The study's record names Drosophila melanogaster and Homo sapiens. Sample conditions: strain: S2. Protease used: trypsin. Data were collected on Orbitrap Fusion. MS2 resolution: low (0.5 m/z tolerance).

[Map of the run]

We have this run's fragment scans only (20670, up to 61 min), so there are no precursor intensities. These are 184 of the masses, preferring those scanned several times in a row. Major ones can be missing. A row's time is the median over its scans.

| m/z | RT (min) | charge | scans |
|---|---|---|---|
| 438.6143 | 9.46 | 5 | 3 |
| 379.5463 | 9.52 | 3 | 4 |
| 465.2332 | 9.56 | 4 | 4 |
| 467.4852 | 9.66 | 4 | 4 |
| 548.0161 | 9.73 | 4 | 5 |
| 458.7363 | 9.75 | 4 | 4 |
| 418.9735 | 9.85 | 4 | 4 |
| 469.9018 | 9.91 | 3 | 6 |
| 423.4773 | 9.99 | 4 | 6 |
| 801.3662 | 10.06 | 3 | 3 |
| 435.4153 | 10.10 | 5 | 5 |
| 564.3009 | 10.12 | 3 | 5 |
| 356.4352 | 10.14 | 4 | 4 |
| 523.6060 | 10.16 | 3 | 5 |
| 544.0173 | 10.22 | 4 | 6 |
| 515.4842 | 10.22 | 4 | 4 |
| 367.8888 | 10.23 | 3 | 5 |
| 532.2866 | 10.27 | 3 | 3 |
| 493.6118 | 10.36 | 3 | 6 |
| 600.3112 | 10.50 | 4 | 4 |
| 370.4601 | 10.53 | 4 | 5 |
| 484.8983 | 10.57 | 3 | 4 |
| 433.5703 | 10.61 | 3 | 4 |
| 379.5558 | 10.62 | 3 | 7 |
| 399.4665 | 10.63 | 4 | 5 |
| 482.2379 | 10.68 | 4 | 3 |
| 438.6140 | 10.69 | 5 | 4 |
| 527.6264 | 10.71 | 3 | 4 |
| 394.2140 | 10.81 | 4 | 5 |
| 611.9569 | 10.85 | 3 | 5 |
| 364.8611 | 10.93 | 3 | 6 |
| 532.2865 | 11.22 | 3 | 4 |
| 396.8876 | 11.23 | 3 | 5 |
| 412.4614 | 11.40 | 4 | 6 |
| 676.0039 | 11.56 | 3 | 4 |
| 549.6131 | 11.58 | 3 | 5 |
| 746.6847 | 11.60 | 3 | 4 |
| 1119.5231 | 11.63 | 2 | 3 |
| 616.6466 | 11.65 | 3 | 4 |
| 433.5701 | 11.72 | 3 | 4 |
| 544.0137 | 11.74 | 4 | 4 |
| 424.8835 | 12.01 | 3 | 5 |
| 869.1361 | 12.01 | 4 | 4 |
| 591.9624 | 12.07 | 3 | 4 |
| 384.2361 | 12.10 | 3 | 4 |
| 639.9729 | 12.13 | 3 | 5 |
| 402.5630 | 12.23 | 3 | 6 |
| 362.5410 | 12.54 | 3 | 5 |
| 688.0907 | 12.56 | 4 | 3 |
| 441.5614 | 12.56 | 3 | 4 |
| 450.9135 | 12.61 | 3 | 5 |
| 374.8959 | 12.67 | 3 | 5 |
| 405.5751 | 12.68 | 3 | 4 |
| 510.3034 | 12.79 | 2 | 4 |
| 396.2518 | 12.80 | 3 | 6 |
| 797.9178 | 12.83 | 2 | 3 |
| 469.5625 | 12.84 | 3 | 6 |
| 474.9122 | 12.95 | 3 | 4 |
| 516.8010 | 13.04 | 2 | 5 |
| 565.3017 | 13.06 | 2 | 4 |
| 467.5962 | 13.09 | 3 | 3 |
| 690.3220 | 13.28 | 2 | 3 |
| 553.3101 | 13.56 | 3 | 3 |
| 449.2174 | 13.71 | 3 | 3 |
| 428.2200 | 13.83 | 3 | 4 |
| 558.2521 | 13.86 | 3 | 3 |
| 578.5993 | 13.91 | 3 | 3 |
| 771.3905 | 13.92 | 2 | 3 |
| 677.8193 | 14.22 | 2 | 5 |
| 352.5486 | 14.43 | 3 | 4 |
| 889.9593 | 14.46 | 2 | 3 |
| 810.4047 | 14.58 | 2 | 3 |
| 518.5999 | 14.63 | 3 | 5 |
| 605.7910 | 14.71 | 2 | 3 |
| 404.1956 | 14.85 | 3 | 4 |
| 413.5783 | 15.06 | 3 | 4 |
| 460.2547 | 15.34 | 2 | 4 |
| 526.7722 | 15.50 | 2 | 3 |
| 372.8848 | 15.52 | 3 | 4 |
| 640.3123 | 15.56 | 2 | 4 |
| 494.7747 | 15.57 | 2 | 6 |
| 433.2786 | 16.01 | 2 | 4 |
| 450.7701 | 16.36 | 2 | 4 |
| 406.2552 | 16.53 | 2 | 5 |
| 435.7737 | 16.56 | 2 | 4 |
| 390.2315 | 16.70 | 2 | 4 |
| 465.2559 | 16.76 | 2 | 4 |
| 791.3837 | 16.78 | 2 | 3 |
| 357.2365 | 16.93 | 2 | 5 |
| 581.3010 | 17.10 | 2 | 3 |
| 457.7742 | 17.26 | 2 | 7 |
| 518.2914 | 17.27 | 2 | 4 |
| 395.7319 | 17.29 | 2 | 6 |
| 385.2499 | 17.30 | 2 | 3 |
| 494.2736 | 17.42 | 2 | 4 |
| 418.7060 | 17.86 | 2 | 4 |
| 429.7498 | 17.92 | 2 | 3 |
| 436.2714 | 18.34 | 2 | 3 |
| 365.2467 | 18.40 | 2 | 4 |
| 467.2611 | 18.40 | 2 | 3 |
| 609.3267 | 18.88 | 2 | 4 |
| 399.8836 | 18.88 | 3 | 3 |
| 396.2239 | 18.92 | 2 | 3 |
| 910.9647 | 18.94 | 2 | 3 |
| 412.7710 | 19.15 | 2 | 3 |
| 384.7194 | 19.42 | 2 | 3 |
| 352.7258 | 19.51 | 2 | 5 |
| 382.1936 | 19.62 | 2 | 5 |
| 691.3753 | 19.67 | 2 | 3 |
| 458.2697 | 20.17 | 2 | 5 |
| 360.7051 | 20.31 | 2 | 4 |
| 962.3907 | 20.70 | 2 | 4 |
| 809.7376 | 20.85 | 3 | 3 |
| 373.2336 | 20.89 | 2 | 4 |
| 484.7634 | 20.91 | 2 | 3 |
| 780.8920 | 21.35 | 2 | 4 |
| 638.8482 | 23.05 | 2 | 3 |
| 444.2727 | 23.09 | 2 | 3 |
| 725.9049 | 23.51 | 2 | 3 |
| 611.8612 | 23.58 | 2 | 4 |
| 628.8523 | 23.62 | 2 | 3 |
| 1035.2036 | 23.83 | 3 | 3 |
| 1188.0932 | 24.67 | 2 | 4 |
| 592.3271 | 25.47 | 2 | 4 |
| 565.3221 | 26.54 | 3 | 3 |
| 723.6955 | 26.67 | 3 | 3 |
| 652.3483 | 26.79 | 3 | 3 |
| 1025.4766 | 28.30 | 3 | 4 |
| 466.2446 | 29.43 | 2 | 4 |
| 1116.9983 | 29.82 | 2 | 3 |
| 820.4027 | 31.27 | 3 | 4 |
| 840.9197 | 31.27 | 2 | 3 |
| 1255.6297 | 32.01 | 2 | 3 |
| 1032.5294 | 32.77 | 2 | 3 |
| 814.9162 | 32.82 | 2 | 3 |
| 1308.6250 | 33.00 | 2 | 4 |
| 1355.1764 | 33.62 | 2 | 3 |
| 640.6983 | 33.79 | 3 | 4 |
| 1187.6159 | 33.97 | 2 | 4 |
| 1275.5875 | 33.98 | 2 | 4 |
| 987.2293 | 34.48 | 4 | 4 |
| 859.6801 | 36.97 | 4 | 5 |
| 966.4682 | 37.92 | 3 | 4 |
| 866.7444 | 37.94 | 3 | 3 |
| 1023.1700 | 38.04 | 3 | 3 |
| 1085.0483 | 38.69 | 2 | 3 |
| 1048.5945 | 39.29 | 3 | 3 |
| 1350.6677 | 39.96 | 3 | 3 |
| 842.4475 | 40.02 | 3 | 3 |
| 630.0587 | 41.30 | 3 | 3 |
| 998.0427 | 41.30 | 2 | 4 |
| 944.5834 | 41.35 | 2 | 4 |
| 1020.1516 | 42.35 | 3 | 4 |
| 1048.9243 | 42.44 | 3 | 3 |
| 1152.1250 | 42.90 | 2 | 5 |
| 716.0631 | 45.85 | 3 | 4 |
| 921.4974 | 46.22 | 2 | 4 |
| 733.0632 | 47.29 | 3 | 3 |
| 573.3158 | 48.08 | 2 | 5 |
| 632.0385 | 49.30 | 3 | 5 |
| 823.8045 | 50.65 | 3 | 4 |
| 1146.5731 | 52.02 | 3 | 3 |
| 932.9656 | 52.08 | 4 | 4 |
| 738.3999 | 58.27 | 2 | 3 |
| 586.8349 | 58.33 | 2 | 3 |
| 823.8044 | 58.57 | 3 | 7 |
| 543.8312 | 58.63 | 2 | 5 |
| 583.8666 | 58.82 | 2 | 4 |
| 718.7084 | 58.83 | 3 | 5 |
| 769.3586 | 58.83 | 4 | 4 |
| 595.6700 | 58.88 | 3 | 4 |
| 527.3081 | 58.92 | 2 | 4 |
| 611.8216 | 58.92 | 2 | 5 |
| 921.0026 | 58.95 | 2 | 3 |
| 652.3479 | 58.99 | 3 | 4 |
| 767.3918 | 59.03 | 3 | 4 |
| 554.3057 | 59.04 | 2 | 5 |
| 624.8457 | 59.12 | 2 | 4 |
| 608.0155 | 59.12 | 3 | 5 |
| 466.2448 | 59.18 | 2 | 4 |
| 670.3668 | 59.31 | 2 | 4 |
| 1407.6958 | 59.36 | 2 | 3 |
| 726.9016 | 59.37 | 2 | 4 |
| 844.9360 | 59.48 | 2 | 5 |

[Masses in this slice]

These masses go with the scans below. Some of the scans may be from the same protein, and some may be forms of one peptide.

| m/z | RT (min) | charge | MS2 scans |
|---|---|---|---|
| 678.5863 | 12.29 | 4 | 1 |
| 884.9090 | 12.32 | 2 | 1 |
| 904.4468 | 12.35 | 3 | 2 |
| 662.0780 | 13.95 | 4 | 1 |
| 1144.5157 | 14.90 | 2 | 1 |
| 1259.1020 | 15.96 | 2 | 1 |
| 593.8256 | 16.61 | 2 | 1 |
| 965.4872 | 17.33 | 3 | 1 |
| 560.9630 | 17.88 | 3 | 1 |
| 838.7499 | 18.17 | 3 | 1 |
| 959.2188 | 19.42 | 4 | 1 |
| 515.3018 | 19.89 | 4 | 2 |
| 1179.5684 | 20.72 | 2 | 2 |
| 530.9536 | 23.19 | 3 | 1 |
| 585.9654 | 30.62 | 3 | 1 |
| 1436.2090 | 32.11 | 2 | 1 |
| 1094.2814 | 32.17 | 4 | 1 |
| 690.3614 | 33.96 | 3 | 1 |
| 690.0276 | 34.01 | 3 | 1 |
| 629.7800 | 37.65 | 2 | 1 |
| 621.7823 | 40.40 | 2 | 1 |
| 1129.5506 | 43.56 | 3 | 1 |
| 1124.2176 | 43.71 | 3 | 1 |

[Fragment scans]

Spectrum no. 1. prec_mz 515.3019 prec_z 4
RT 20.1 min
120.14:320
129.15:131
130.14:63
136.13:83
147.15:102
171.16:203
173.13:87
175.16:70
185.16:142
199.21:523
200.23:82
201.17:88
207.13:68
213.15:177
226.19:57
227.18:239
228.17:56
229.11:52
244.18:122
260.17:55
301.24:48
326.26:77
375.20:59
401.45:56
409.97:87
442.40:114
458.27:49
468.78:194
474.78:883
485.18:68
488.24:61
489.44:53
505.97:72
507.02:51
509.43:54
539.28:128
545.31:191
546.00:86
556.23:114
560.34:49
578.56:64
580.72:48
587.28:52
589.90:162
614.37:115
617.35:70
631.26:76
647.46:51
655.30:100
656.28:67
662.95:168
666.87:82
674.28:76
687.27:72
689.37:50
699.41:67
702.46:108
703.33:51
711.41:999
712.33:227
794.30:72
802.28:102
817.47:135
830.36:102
Identified fragments: y_1-H2O = 129.15, y_1 = 147.15, y_3^2+ = 173.13, a_2 = 199.21, y_2-H2O = 226.19, b_2 = 227.18, y_2 = 244.18, b_3 = 326.26, y_7^2+ = 375.20, y_11^3+ = 409.97, y_4 or y_12^3+ = 442.40, y_13^3+ = 474.78, y_5 = 539.28, y_10^2+ = 546.00, y_11^2+ = 614.37, b_12^2+ = 655.30, y_12^2+ = 662.95, y_13-H2O^2+ = 702.46, y_13^2+ = 711.41, y_15^2+ = 817.47
Best match: LIVVPDPPHANRPLPPTPK
Confidence in the match: 99%
Source protein: non-specific serine/threonine protein kinase (msn, Q9W002)

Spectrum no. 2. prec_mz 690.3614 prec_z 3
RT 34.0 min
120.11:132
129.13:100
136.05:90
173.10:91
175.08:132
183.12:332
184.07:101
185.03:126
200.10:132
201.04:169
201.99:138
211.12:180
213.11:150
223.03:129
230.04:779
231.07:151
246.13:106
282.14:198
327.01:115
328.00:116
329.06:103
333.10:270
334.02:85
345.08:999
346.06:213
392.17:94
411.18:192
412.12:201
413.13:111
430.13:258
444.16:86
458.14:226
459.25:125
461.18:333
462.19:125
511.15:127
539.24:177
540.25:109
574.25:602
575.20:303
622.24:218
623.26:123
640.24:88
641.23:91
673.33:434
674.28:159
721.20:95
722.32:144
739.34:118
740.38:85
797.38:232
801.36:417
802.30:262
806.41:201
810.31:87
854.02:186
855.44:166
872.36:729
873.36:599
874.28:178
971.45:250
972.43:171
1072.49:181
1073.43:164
Identified fragments: y_1 = 175.08, b_2 = 230.04, y_2 = 246.13, b_3-H2O = 327.01, b_3-NH3 = 328.00, y_3 = 333.10, b_3 = 345.08, a_4 = 430.13, y_4-NH3 = 444.16, b_4 = 458.14, y_4 = 461.18, y_4 isotope = 462.19, y_5 = 574.25, y_5 isotope = 575.20, a_6 = 640.24, y_6 = 673.33, y_6 isotope = 674.28, b_7 = 739.34, y_7 = 801.36, y_7 isotope = 802.30, y_15^2+ = 806.41, y_8-NH3 = 855.44, y_8 = 872.36, y_9 = 971.45, y_9 isotope = 972.43, y_10 = 1072.49
Best match: NDDIPIAEQTVAQVLQSAR picked at isotope +1
Confidence in the match: 99%
Source protein: Coatomer subunit zeta (zetaCOP-RA, D2NUJ2)

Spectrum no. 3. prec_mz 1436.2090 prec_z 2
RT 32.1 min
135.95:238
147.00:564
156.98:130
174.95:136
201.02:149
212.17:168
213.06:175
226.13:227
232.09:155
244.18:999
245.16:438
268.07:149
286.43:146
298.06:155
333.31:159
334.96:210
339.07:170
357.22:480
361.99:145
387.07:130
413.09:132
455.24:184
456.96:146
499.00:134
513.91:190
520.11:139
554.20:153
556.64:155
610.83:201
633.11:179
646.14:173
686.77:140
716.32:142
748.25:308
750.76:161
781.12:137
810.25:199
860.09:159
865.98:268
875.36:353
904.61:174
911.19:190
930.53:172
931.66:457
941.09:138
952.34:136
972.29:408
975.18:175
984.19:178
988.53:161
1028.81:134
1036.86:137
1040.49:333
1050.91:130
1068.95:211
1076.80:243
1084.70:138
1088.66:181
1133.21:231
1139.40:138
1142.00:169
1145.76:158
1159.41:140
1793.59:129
Identified fragments: imm Y = 135.95, y_1 = 147.00, b_2 = 213.06, y_2-H2O = 226.13, y_2 = 244.18, y_3-H2O = 339.07, y_3 = 357.22, b_5 or y_4 = 520.11, y_5 = 633.11, y_6 = 748.25, y_7 = 911.19, b_18^2+ = 931.66, y_9 = 1139.40
Best match: VIYGSAEGFHAVDLDSAEVYDIYLPK
Confidence in the match: 90%
Source protein: non-specific serine/threonine protein kinase (msn, Q9W002)

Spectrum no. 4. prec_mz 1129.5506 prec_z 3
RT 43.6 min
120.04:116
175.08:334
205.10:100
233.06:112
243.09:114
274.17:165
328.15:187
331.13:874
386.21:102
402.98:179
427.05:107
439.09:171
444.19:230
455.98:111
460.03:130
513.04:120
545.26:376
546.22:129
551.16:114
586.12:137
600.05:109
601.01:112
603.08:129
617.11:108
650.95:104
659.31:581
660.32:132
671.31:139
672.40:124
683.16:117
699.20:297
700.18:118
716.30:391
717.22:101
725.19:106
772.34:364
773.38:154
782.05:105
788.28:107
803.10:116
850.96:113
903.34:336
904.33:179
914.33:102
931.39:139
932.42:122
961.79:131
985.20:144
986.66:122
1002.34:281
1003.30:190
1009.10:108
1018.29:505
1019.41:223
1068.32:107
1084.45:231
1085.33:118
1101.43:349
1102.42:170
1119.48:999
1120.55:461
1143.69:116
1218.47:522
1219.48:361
Identified fragments: imm F = 120.04, y_1 = 175.08, a_2 = 233.06, b_2-H2O = 243.09, y_2 = 274.17, y_3 = 331.13, y_4 = 444.19, y_5 = 545.26, y_5 isotope = 546.22, b_5 = 617.11, y_6 = 659.31, y_6 isotope = 660.32, b_6 = 716.30, b_6 isotope = 717.22, y_7 = 772.34, y_7 isotope = 773.38, b_16-H2O^2+ = 850.96, y_8 = 903.34, y_8 isotope = 904.33, b_8-NH3 = 914.33, b_8 = 931.39, b_18^2+ = 961.79, b_9 = 1002.34, b_9 isotope = 1003.30, y_9 = 1018.29, y_9 isotope = 1019.41, b_10-NH3 = 1084.45, b_10-NH3 isotope = 1085.33, b_10 = 1101.43, y_10 = 1119.48, y_10 isotope = 1120.55, y_21^2+ = 1143.69, y_11 = 1218.47, y_11 isotope = 1219.48
Best match: IFQNNVSQAVSAEDQSFGM(+15.99)VVTDMLNTLGVR
Confidence in the match: 99%
Source protein: Transcription factor Adf-1 (Adf1, P05552)

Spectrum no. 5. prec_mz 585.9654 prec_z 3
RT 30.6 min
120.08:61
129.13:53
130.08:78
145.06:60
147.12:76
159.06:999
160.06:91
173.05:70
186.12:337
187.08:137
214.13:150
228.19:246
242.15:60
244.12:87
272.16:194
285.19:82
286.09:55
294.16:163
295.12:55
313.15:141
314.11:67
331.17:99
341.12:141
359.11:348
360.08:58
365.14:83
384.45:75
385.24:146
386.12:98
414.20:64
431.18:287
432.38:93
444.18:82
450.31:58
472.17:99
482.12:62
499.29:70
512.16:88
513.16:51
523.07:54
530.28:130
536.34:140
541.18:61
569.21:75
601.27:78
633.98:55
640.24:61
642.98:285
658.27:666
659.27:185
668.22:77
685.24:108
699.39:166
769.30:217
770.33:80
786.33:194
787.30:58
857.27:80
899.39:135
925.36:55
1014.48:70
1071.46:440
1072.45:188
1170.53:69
Identified fragments: imm F = 120.08, y_1-NH3 = 130.08, a_2 = 145.06, y_1 = 147.12, imm W = 159.06, b_2 = 173.05, y_2 = 294.16, b_3-H2O = 341.12, b_3 = 359.11, b_3 isotope = 360.08, y_3-NH3 = 414.20, y_3 = 431.18, a_4 = 444.18, y_8^2+ = 450.31, b_4 = 472.17, y_4-H2O = 512.16, y_4 = 530.28, y_10^2+ = 536.34, y_5 = 601.27, y_6-H2O = 640.24, y_12^2+ = 642.98, y_6 = 658.27, y_6 isotope = 659.27, b_6-NH3 = 668.22, b_6 = 685.24, y_13^2+ = 699.39, y_7-NH3 = 769.30, y_7-NH3 isotope = 770.33, y_7 = 786.33, y_7 isotope = 787.30, b_8 = 857.27, y_8 = 899.39, y_9 = 1014.48, y_10 = 1071.46, y_10 isotope = 1072.45, y_11 = 1170.53
Best match: N(+0.98)GWINVGDLQGAVHFK
Confidence in the match: 95%
Source protein: non-specific serine/threonine protein kinase (msn, Q9W002)

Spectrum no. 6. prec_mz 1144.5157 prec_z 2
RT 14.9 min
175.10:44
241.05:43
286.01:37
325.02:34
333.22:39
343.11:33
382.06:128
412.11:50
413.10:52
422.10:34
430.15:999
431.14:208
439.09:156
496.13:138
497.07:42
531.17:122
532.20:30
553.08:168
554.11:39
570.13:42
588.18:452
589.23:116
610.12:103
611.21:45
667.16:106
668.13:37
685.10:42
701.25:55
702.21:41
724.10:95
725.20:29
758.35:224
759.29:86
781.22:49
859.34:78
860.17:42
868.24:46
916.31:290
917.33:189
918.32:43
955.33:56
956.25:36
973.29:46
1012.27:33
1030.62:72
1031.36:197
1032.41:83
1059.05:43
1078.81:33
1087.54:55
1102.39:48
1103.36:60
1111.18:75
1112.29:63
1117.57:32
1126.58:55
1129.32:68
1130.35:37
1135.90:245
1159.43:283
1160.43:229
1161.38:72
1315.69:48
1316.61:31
Identified fragments: y_1 = 175.10, b_5 = 286.01, b_6-H2O = 325.02, y_3 = 333.22, b_6 = 343.11, b_7-H2O = 382.06, y_4-H2O = 412.11, y_4-NH3 = 413.10, y_4 = 430.15, y_4 isotope = 431.14, b_8-H2O = 439.09, b_9-H2O = 496.13, y_5 = 531.17, y_5 isotope = 532.20, b_10-H2O = 553.08, y_6-H2O = 570.13, y_6 = 588.18, y_6 isotope = 589.23, b_11-H2O = 610.12, b_11-H2O isotope = 611.21, b_12-H2O = 667.16, b_12 = 685.10, y_7 = 701.25, b_13-H2O = 724.10, b_13-H2O isotope = 725.20, y_8 = 758.35, y_8 isotope = 759.29, b_14-H2O = 781.22, y_9 = 859.34, y_9 isotope = 860.17, b_15-H2O = 868.24, y_10 or y_23^2+ = 916.31, b_16-H2O = 955.33, b_16-H2O isotope = 956.25, b_16 = 973.29, b_17-H2O = 1012.27, y_11 = 1031.36, y_11 isotope = 1032.41, y_28^2+ = 1059.05, y_29^2+ = 1087.54, y_12 = 1102.39, b_18 = 1129.32, b_18 isotope = 1130.35, y_13 = 1159.43, y_13 isotope = 1160.43, y_15 = 1315.69, y_15 isotope = 1316.61
Best match: GGGGGGGGGGGGGGSSGVGADGTGLGTPGTR
Confidence in the match: 99%
Source protein: non-specific serine/threonine protein kinase (msn, Q9W002)

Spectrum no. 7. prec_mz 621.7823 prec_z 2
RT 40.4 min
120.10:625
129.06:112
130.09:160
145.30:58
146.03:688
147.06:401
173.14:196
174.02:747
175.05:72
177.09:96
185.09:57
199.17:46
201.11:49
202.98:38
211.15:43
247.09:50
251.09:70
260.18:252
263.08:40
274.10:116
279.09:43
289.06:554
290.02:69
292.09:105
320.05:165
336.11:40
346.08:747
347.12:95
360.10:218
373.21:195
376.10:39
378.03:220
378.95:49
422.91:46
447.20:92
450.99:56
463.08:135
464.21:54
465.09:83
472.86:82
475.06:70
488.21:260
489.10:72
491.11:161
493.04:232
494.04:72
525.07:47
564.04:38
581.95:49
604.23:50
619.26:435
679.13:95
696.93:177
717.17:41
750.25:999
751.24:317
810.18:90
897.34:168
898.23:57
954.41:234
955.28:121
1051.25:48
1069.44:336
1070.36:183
Identified fragments: imm F = 120.10, y_1-H2O = 129.06, y_1-NH3 = 130.09, a_1 = 146.03, y_1 = 147.06, b_1 = 174.02, y_2 = 260.18, b_2 = 289.06, b_3 = 346.08, y_3 = 373.21, a_4 = 465.09, b_4-H2O = 475.06, y_4 = 488.21, y_4 isotope = 489.10, b_4 = 493.04, b_4 isotope = 494.04, y_5 = 619.26, y_6 = 750.25, y_6 isotope = 751.24, y_7 = 897.34, y_7 isotope = 898.23, y_8 = 954.41, y_8 isotope = 955.28, y_9 = 1069.44, y_9 isotope = 1070.36
Best match: (+42.01)-MDGFMMDIIK
Confidence in the match: 99%
Source protein: Coatomer subunit zeta (zetaCOP-RA, D2NUJ2)

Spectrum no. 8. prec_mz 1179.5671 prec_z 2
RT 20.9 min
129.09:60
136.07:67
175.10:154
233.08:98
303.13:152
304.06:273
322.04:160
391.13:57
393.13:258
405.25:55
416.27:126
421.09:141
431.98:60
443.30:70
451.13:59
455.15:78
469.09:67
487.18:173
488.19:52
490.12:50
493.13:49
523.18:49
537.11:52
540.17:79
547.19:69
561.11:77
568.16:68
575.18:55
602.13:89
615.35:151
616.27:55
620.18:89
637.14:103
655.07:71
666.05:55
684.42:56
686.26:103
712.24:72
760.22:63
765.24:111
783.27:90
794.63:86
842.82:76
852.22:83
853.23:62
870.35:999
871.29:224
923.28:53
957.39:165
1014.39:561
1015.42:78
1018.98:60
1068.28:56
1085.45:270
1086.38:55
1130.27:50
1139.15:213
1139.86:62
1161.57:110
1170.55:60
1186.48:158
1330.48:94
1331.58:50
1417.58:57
Identified fragments: y_1 = 175.10, b_2-H2O = 233.08, y_2 = 303.13, b_3-H2O = 304.06, b_3 = 322.04, a_4 = 393.13, y_3 = 416.27, b_4 = 421.09, y_4-H2O = 469.09, y_4 = 487.18, y_4 isotope = 488.19, a_5 = 540.17, b_5 = 568.16, y_5 = 615.35, y_5 isotope = 616.27, b_6-H2O or y_13^2+ = 637.14, b_6 = 655.07, y_6 = 686.26, b_7 = 712.24, b_8-H2O = 765.24, b_8 = 783.27, b_9-H2O or y_19^2+ = 852.22, y_8 = 870.35, y_8 isotope = 871.29, b_10-H2O = 923.28, y_9 = 957.39, y_10 = 1014.39, y_10 isotope = 1015.42, y_22^2+ = 1018.98, y_11 = 1085.45, y_11 isotope = 1086.38, prec-H2O^2+ = 1170.55, y_12 = 1186.48, y_14 = 1330.48, y_14 isotope = 1331.58, y_15 = 1417.58
Best match: YSAVFSGASASGSTAGSPSAQALQR
Confidence in the match: 99%
Source protein: non-specific serine/threonine protein kinase (msn, Q9W002)

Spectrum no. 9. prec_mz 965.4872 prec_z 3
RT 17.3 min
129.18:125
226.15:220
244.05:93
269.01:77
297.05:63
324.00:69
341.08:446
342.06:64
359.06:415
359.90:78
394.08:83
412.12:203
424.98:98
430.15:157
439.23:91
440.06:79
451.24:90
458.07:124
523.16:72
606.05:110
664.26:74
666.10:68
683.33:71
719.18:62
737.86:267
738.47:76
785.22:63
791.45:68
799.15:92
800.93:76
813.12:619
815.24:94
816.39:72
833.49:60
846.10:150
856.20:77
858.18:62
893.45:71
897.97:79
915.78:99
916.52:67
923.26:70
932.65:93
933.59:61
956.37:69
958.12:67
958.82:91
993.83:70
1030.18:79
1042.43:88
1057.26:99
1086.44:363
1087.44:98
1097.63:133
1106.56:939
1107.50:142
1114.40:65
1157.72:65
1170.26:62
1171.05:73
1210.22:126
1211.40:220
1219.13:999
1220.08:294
Identified fragments: y_1-H2O = 129.18, b_2-H2O = 226.15, b_2 = 244.05, b_3-H2O = 341.08, b_3 = 359.06, b_3 isotope = 359.90, a_4 = 430.15, b_4 = 458.07, b_7-NH3 = 666.10, b_7 = 683.33, y_29^3+ = 813.12, y_30^3+ = 846.10, y_21^2+ = 923.26, y_10 = 932.65, y_10 isotope = 933.59, y_22^2+ = 958.82, y_23^2+ = 993.83, y_12 = 1086.44, y_12 isotope = 1087.44, y_26-H2O^2+ = 1097.63, y_26^2+ = 1106.56, y_29-H2O^2+ = 1210.22, y_29^2+ = 1219.13
Best match: ENDVPGAPGAAAAGTATASAKPGPAAATTTATK
Confidence in the match: 90%
Source protein: non-specific serine/threonine protein kinase (msn, Q9W002)

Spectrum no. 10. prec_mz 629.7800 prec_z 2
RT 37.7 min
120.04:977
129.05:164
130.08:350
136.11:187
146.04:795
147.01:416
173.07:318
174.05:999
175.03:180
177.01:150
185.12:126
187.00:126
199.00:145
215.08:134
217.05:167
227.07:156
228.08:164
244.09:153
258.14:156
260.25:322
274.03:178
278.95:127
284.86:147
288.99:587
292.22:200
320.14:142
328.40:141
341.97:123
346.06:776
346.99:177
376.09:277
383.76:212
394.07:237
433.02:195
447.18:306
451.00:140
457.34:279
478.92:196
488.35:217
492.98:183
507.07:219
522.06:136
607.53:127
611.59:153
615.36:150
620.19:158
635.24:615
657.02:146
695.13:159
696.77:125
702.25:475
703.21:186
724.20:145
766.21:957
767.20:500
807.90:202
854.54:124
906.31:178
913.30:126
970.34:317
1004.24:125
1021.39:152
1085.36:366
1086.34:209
Relative to scan 7, this peptide measures about 16.00 Da heavier. Recurring here: scan 7's b_1, b_2, b_3, b_4, y_2 and y_4. Moved by the same mass: scan 7's y_5 to 635.24, y_6 to 766.21, y_7 to 913.30, y_8 to 970.34, y_9 to 1085.36.
Identified fragments: imm F = 120.04, y_1-H2O = 129.05, a_1 = 146.04, b_1 = 174.05, y_2 = 260.25, b_2 = 288.99, b_3 = 346.06, y_6^2+ = 383.76, y_7^2+ = 457.34, y_4 = 488.35, b_4 = 492.98, y_5 = 635.24, y_6 = 766.21, y_6 isotope = 767.20, y_7 = 913.30, y_8 = 970.34, y_9 = 1085.36, y_9 isotope = 1086.34
Best match: (+42.01)-MDGFMM(+15.99)DIIK
Confidence in the match: 95%
Source protein: Coatomer subunit zeta (zetaCOP-RA, D2NUJ2)

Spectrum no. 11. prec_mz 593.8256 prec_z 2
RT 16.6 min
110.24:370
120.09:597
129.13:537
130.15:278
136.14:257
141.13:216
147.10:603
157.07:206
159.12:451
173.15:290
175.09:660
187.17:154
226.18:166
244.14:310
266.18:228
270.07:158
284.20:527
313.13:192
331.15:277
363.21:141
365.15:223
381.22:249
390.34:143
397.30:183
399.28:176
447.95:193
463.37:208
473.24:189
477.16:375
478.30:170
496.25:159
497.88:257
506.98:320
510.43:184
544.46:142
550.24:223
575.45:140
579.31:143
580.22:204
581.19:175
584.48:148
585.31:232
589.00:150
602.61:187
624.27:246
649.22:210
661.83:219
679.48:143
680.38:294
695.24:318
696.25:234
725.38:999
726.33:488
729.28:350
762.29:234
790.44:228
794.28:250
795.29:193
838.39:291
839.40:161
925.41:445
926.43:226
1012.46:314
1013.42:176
Identified fragments: imm H = 110.24, y_1-H2O = 129.13, y_1 or a_2 = 147.10, b_2-H2O = 157.07, b_2 = 175.09, b_3-H2O = 244.14, y_2-H2O = 266.18, y_2 = 284.20, b_4-H2O = 331.15, y_6^2+ = 363.21, y_3 = 397.30, y_8^2+ = 463.37, y_9^2+ = 506.98, y_4 = 510.43, y_10^2+ = 550.24, y_5 = 624.27, y_6 = 725.38, y_6 isotope = 726.33, b_8 = 790.44, y_7 = 838.39, y_7 isotope = 839.40, y_8 = 925.41, y_8 isotope = 926.43, y_9 = 1012.46, y_9 isotope = 1013.42
Best match: SSSSITNLLHK
Confidence in the match: 99%
Source protein: non-specific serine/threonine protein kinase (msn, Q9W002)

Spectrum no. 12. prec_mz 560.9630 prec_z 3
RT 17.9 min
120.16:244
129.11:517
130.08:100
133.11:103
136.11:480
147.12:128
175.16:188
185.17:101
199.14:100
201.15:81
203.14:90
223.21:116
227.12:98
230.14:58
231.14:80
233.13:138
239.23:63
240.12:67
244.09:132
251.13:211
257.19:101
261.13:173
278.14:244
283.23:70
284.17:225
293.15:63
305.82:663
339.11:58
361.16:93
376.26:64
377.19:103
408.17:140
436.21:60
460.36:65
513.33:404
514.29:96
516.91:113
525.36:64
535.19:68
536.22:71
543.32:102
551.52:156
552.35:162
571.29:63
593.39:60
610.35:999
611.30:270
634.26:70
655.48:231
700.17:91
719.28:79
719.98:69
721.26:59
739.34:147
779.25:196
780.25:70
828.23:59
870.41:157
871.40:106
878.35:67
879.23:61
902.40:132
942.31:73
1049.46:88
Identified fragments: imm F = 120.16, imm Y = 136.11, y_1 = 175.16, b_2 = 244.09, y_4^2+ = 257.19, y_5^2+ = 305.82, y_4 = 513.33, y_4 isotope = 514.29, y_8^2+ = 525.36, b_8^2+ = 536.22, y_5-NH3 = 593.39, y_5 = 610.35, y_5 isotope = 611.30, y_10^2+ = 655.48, y_11^2+ = 719.28, y_6 = 739.34, b_6 = 779.25, b_6 isotope = 780.25, y_7 = 902.40, b_7 = 942.31, y_8 = 1049.46
Best match: DQKPYFYEPPLKR
Confidence in the match: 99%
Source protein: Transcription factor Adf-1 (Adf1, P05552)

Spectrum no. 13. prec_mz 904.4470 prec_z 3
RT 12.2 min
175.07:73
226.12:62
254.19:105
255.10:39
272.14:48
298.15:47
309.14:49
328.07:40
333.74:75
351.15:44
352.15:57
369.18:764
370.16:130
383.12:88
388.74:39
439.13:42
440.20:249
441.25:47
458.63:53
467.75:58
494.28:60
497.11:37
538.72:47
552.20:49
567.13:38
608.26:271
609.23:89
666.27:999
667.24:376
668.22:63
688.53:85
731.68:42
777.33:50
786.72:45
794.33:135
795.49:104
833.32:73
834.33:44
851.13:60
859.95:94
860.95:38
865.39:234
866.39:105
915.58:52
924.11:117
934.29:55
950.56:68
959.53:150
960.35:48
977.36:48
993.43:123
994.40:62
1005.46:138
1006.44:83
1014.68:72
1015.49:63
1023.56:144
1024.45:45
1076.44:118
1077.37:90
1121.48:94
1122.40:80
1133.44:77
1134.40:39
Identified fragments: y_1 = 175.07, a_2 = 226.12, b_2 = 254.19, y_2 = 272.14, y_6^2+ = 333.74, y_3-H2O = 351.15, y_3-NH3 = 352.15, y_3 = 369.18, y_3 isotope = 370.16, b_3 = 383.12, y_4 = 440.20, y_4 isotope = 441.25, b_8^2+ = 467.75, b_10^2+ = 538.72, b_5 = 608.26, b_5 isotope = 609.23, y_6 = 666.27, y_6 isotope = 667.24, b_14^2+ or y_13-H2O^2+ = 688.53, y_7-NH3 = 777.33, y_7 = 794.33, b_7 = 833.32, b_7 isotope = 834.33, b_17^2+ = 859.95, y_8 = 865.39, y_8 isotope = 866.39, b_18^2+ = 924.11, b_8 = 934.29, b_19^2+ = 959.53, y_9 = 993.43, y_9 isotope = 994.40, b_9 = 1005.46, b_9 isotope = 1006.44, b_20^2+ = 1023.56, b_10 = 1076.44, b_10 isotope = 1077.37, y_10 = 1121.48, y_10 isotope = 1122.40, b_11 = 1133.44, b_11 isotope = 1134.40
Best match: RPEPQPQTAAGGQGSQQQAQPEAPPR
Confidence in the match: 99%
Source protein: non-specific serine/threonine protein kinase (msn, Q9W002)

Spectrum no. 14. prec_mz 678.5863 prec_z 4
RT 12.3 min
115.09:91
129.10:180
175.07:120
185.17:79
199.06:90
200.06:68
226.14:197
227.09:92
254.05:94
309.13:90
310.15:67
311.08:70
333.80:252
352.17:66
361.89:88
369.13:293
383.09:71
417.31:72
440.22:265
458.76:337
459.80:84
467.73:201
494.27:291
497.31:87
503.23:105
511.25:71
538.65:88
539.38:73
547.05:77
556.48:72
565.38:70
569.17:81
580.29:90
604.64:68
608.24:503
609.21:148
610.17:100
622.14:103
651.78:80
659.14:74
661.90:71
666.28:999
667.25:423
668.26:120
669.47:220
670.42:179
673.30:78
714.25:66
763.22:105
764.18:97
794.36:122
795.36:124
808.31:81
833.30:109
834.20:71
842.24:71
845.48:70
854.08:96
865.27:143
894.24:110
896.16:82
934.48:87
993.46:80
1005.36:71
Same neutral mass as scan 13, at another charge and at about the same time. Shared peaks include that scan's y_1, y_3, y_4, y_6, y_6^2+, y_7, y_8 and y_9.
Identified fragments: a_1 = 129.10, y_1 = 175.07, y_3^2+ = 185.17, a_2 = 226.14, b_2 = 254.05, y_6^2+ = 333.80, y_3-NH3 = 352.17, y_3 = 369.13, b_3 = 383.09, b_7^2+ = 417.31, y_4 = 440.22, b_8-H2O^2+ = 458.76, b_8^2+ = 467.73, y_9^2+ = 497.31, b_9^2+ = 503.23, b_10^2+ = 538.65, y_5 = 569.17, a_5 = 580.29, b_5 = 608.24, b_5 isotope = 609.21, y_6 = 666.28, y_6 isotope = 667.25, y_7 = 794.36, b_7 = 833.30, b_7 isotope = 834.20, y_17^2+ = 854.08, y_8 = 865.27, b_8 = 934.48, y_9 = 993.46, b_9 = 1005.36
Best match: RPEPQPQTAAGGQGSQQQAQPEAPPR
Confidence in the match: 99%
Source protein: non-specific serine/threonine protein kinase (msn, Q9W002)

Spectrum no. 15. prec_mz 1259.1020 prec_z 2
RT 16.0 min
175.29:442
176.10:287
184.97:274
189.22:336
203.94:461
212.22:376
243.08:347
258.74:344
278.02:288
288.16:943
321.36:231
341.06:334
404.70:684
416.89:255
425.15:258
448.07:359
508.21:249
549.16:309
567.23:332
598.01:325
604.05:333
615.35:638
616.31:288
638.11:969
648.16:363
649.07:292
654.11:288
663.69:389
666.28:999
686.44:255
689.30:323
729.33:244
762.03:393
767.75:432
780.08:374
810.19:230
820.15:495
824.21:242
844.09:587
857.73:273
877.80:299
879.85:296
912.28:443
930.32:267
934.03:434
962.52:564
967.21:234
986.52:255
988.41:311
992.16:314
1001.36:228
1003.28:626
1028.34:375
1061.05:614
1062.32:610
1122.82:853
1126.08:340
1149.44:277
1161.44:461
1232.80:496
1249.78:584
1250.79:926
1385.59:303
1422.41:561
Identified fragments: y_2 = 288.16, a_4 = 425.15, b_5-H2O = 549.16, b_5 = 567.23, y_5 = 615.35, y_5 isotope = 616.31, b_6 = 666.28, y_15^2+ = 820.15, b_9-H2O = 962.52, y_9 = 986.52, prec-H2O^2+ = 1249.78
Best match: ESHVNVNVTPTSHEAANDTPEIR
Confidence in the match: 90%
Source protein: non-specific serine/threonine protein kinase (msn, Q9W002)

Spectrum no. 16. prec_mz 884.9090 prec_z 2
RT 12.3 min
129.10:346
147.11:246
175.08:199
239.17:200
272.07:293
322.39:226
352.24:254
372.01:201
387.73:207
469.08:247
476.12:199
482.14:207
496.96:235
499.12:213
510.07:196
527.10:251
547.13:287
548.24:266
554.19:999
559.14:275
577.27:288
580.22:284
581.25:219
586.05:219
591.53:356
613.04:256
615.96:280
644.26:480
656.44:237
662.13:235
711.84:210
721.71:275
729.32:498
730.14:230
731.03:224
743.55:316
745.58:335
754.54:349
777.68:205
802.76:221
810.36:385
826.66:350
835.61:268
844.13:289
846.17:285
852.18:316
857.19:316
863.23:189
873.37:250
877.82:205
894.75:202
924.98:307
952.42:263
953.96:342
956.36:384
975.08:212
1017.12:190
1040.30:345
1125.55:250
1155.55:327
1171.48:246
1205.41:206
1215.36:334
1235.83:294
Identified fragments: y_1 = 175.08, b_2-NH3 = 239.17, b_3-H2O = 352.24, b_4-NH3 = 482.14, b_4 = 499.12, y_5 = 554.19, a_5 = 586.05, b_6 = 729.32, b_6 isotope = 730.14, b_7 = 844.13, y_9 = 1040.30, y_10 = 1155.55, b_10 = 1215.36
Best match: VRNEDDDELEPGPQR
Confidence in the match: 99%
Source protein: RNA-binding protein 8A (tsu, Q9V535)

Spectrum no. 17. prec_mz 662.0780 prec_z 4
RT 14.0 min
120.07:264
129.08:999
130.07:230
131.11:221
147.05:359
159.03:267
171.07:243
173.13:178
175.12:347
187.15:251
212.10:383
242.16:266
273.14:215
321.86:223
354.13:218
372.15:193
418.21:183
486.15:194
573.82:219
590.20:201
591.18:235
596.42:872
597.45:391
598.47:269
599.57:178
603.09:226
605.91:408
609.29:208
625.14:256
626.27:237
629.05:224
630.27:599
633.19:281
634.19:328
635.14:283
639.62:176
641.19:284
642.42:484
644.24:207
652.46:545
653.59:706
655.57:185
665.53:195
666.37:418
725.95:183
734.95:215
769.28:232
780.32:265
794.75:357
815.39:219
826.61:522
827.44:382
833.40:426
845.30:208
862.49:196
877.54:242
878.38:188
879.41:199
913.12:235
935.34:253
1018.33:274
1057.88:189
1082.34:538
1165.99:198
Identified fragments: y_1-H2O = 129.08, y_1 = 147.05, y_5^2+ = 321.86, b_3 = 354.13, b_12^2+ = 633.19, y_5 = 642.42, b_6 = 666.37, b_7 = 780.32, y_15^2+ = 833.40, b_8-NH3 = 862.49, b_8 = 879.41
Best match: ESHVNVNVTPTSHEAANDTPEIRK
Confidence in the match: 99%
Source protein: non-specific serine/threonine protein kinase (msn, Q9W002)

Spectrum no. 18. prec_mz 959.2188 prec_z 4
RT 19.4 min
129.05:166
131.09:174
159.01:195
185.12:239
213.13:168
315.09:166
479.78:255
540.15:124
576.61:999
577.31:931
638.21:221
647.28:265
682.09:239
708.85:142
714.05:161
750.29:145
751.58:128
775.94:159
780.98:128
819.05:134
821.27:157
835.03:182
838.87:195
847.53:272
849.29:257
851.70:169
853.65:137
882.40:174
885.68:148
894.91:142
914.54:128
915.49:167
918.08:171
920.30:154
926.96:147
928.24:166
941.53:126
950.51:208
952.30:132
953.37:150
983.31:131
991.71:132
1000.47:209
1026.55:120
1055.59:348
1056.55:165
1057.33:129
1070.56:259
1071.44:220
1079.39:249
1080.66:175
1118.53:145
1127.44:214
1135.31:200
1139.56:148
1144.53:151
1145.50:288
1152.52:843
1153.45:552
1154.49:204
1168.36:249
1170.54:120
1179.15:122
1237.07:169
Identified fragments: y_1-H2O = 129.05, a_2 = 131.09, b_2 = 159.01, b_4-H2O = 315.09, y_8^2+ = 479.78, b_11^2+ = 540.15, y_10^2+ = 576.61, b_13^2+ = 647.28, y_12^2+ = 682.09, y_6 = 750.29, b_15^2+ = 775.94, y_7 = 821.27, y_15^2+ = 838.87, y_16^2+ = 882.40, b_27^3+ = 894.91, y_17^2+ = 918.08, b_20^2+ = 1000.47, y_9 or y_20^2+ = 1055.59, b_22-H2O^2+ = 1070.56, b_11 or b_22^2+ = 1079.39, y_10 = 1152.52, y_10 isotope = 1153.45, b_24-H2O^2+ = 1170.54
Best match: SASSSSANLHHLTPC(+57.02)SSTSSASISNPLPPHAYALQQK
Confidence in the match: 99%
Source protein: non-specific serine/threonine protein kinase (msn, Q9W002)

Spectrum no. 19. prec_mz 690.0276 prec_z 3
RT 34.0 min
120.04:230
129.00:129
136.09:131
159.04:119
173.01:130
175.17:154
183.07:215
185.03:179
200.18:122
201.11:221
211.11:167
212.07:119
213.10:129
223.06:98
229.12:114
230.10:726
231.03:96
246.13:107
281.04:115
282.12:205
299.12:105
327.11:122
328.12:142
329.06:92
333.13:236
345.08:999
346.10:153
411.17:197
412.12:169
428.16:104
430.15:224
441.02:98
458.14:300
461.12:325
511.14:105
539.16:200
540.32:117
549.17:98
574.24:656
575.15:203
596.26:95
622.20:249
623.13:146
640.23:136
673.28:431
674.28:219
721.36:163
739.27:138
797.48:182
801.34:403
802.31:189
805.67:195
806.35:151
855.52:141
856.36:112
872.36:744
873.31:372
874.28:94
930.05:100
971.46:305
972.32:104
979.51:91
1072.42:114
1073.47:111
Identified fragments: y_1 = 175.17, b_2 = 230.10, y_2 = 246.13, y_3 = 333.13, b_3 = 345.08, a_4 = 430.15, b_4-NH3 = 441.02, b_4 = 458.14, y_4 = 461.12, b_10^2+ = 549.17, y_5 = 574.24, y_5 isotope = 575.15, a_6 = 640.23, y_6 = 673.28, y_6 isotope = 674.28, b_7 = 739.27, y_7 = 801.34, y_7 isotope = 802.31, y_15^2+ = 806.35, y_8 = 872.36, y_8 isotope = 873.31, y_9 = 971.46, y_9 isotope = 972.32
Best match: NDDIPIAEQTVAQVLQSAR
Confidence in the match: 99%
Source protein: Coatomer subunit zeta (zetaCOP-RA, D2NUJ2)

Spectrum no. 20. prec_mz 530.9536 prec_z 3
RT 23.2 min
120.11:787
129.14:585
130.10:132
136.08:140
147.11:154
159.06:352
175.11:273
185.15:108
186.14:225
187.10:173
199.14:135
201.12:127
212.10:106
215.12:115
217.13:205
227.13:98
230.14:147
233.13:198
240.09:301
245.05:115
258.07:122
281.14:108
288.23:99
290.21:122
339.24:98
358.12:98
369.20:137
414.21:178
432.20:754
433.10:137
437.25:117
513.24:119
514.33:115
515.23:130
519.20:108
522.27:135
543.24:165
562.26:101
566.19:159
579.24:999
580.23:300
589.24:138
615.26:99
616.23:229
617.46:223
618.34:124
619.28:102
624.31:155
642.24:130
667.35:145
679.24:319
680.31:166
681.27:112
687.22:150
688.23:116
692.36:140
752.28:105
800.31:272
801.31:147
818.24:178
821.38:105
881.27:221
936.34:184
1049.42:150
Identified fragments: imm F = 120.11, y_1 = 175.11, a_2 = 230.14, b_2-H2O = 240.09, b_2 = 258.07, y_5^2+ = 290.21, y_3-NH3 = 358.12, b_4 or y_4-H2O = 414.21, y_4 = 432.20, y_4 isotope = 433.10, y_5-NH3 = 562.26, y_5 = 579.24, y_10^2+ = 589.24, y_12^2+ = 667.35, y_6 = 692.36, y_7 = 821.38, y_8 = 936.34, y_9 = 1049.42
Best match: EQVGKIDEIFGTVR
Confidence in the match: 99%
Source protein: H/ACA ribonucleoprotein complex subunit 1 (Gar1, Q7KVQ0)

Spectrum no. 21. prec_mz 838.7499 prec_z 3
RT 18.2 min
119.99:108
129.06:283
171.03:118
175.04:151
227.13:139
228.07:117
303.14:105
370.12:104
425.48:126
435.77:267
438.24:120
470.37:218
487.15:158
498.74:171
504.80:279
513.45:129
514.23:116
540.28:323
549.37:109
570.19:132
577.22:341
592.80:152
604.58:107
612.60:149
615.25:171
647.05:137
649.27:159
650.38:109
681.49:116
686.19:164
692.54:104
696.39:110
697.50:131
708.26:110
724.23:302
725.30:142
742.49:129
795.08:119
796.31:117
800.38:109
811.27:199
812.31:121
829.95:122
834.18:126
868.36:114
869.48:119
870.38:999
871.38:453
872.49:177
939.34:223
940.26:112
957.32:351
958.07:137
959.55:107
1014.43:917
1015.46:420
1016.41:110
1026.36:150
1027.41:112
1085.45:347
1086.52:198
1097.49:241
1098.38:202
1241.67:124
Against scan 8, this peptide measures about 156.11 Da heavier. Recurring here: that scan's y_2, y_4, y_5, y_6, y_8, y_9, y_10 and y_11. Moved by the same mass: that scan's b_4 to 577.22 (b_5 here), b_5 to 724.23 (b_6 here), b_6 to 811.27 (b_7 here), b_7 to 868.36 (b_8 here), b_8 to 939.34 (b_9 here).
Identified fragments: imm F = 119.99, a_1 = 129.06, y_1 = 175.04, y_2 = 303.14, y_8^2+ = 435.77, b_9^2+ = 470.37, y_4 = 487.15, b_11^2+ = 549.37, b_5 = 577.22, b_12^2+ = 592.80, y_5 = 615.25, y_6 = 686.19, b_6 = 724.23, b_6 isotope = 725.30, b_7 = 811.27, b_7 isotope = 812.31, b_8 = 868.36, y_8 = 870.38, b_9 = 939.34, b_9 isotope = 940.26, y_9 = 957.32, y_10 = 1014.43, y_10 isotope = 1015.46, b_10 = 1026.36, b_10 isotope = 1027.41, y_11 = 1085.45, y_11 isotope = 1086.52, b_11 or b_24-H2O^2+ = 1097.49
Best match: RYSAVFSGASASGSTAGSPSAQALQR
Confidence in the match: 99%
Source protein: non-specific serine/threonine protein kinase (msn, Q9W002)

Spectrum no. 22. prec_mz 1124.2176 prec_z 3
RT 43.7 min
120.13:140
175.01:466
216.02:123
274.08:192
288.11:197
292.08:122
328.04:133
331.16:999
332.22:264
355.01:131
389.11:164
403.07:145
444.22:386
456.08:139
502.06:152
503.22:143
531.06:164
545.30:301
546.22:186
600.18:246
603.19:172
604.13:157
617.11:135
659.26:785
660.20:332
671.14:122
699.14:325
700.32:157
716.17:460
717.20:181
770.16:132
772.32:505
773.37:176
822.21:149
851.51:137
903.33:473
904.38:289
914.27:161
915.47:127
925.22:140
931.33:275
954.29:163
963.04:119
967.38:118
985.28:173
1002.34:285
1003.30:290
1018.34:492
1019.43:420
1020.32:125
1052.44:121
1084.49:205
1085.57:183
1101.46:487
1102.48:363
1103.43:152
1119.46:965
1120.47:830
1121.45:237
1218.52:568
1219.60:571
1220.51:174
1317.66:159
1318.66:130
Compared with scan 4, this peptide measures about 16.00 Da lighter. Recurring here: that scan's y_4, y_5, y_6, y_7, y_8, y_9, y_10 and y_11.
Identified fragments: y_1 = 175.01, y_2 = 274.08, y_3 = 331.16, b_3 = 389.11, y_4 = 444.22, y_5 = 545.30, b_5-NH3 = 600.18, b_5 = 617.11, y_6 = 659.26, y_6 isotope = 660.20, b_6 = 716.17, b_6 isotope = 717.20, y_7 = 772.32, y_7 isotope = 773.37, y_8 = 903.33, y_8 isotope = 904.38, b_8-NH3 = 914.27, b_8 = 931.33, b_9-NH3 = 985.28, b_9 = 1002.34, y_9 = 1018.34, b_10-NH3 = 1084.49, b_10 = 1101.46, b_10 isotope = 1102.48, y_10 = 1119.46, y_10 isotope = 1120.47, y_11 = 1218.52, y_12 = 1317.66, y_12 isotope = 1318.66
Best match: IFQNNVSQAVSAEDQSFGMVVTDMLNTLGVR
Confidence in the match: 99%
Source protein: Transcription factor Adf-1 (Adf1, P05552)

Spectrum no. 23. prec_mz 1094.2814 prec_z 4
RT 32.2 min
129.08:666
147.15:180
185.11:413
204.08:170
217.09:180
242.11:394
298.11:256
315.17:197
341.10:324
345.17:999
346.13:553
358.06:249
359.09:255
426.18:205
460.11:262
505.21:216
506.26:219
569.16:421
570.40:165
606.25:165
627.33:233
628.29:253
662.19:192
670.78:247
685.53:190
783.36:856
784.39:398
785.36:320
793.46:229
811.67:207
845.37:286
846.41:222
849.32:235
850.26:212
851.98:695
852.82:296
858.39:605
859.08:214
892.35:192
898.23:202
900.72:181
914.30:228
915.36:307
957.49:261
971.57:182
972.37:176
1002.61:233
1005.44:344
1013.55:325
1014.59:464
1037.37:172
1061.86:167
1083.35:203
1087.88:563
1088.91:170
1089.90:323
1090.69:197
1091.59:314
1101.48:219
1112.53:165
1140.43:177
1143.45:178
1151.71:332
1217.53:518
Identified fragments: y_1-H2O = 129.08, y_1 = 147.15, b_3-NH3 = 341.10, y_3 = 345.17, b_3 = 358.06, y_4 = 460.11, y_11^2+ = 606.25, y_12^2+ = 670.78, y_7 = 783.36, y_7 isotope = 784.39, b_16^2+ = 858.39, y_8 = 898.23, b_17^2+ = 915.36, y_17^2+ = 957.49, b_18^2+ = 971.57, b_19^2+ = 1037.37, y_10 = 1083.35, y_19^2+ = 1087.88, prec-H2O^4+ = 1089.90, b_20^2+ = 1101.48, y_29^3+ or a_11 = 1112.53, b_11 = 1140.43, y_20^2+ = 1151.71, y_21^2+ = 1217.53
Best match: NDKPGPNSQTTMVSEEIIMQFLNSKEDEKANDPLLDPTK
Confidence in the match: 99%
Source protein: Eukaryotic translation initiation factor 3 subunit G-1 (eIF3g1, Q9W4X7)

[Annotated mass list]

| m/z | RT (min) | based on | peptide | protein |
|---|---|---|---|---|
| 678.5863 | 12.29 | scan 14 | RPEPQPQTAAGGQGSQQQAQPEAPPR | msn |
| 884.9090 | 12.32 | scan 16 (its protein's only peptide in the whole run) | VRNEDDDELEPGPQR | tsu (rests on one peptide) |
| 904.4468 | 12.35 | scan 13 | RPEPQPQTAAGGQGSQQQAQPEAPPR | msn |
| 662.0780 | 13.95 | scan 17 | ESHVNVNVTPTSHEAANDTPEIRK | msn |
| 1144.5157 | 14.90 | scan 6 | GGGGGGGGGGGGGGSSGVGADGTGLGTPGTR | msn |
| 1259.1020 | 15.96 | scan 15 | ESHVNVNVTPTSHEAANDTPEIR | msn |
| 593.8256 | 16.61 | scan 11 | SSSSITNLLHK | msn |
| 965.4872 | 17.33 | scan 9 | ENDVPGAPGAAAAGTATASAKPGPAAATTTATK | msn |
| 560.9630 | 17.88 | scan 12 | DQKPYFYEPPLKR | Adf1 |
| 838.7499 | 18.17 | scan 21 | RYSAVFSGASASGSTAGSPSAQALQR | msn |
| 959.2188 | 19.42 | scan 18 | SASSSSANLHHLTPC(+57.02)SSTSSASISNPLPPHAYALQQK | msn |
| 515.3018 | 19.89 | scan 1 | LIVVPDPPHANRPLPPTPK | msn |
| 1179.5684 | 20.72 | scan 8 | YSAVFSGASASGSTAGSPSAQALQR | msn |
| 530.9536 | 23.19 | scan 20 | EQVGKIDEIFGTVR | Gar1 |
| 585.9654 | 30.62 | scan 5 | N(+0.98)GWINVGDLQGAVHFK | msn |
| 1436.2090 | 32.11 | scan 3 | VIYGSAEGFHAVDLDSAEVYDIYLPK | msn |
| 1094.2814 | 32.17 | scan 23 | NDKPGPNSQTTMVSEEIIMQFLNSKEDEKANDPLLDPTK | eIF3g1 |
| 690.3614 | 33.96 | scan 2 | NDDIPIAEQTVAQVLQSAR picked at isotope +1 | zetaCOP-RA |
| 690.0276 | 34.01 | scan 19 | NDDIPIAEQTVAQVLQSAR | zetaCOP-RA |
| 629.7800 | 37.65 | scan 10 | (+42.01)-MDGFMM(+15.99)DIIK | zetaCOP-RA |
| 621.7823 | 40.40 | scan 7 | (+42.01)-MDGFMMDIIK | zetaCOP-RA |
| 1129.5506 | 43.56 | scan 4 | IFQNNVSQAVSAEDQSFGM(+15.99)VVTDMLNTLGVR | Adf1 |
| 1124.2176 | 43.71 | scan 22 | IFQNNVSQAVSAEDQSFGMVVTDMLNTLGVR | Adf1 |

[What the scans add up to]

- Scans 1, 3, 5, 6, 8, 9, 11, 13, 14, 15, 17, 18 and 21: 12 peptides of non-specific serine/threonine protein kinase (msn, Q9W002). These scans cover residues 461-479, 507-532, 824-849, 870-902, 963-993, 1092-1139, 1159-1182, 1277-1292 and 1351-1376 of its 1504 residues.
- Scans 2, 7, 10 and 19: 2 peptides of Coatomer subunit zeta (zetaCOP-RA, D2NUJ2). These scans cover residues 8-17 and 154-172 of its 181 residues.
- Scans 4, 12 and 22: 2 peptides of Transcription factor Adf-1 (Adf1, P05552). These scans cover residues 178-190 and 207-237 of its 262 residues.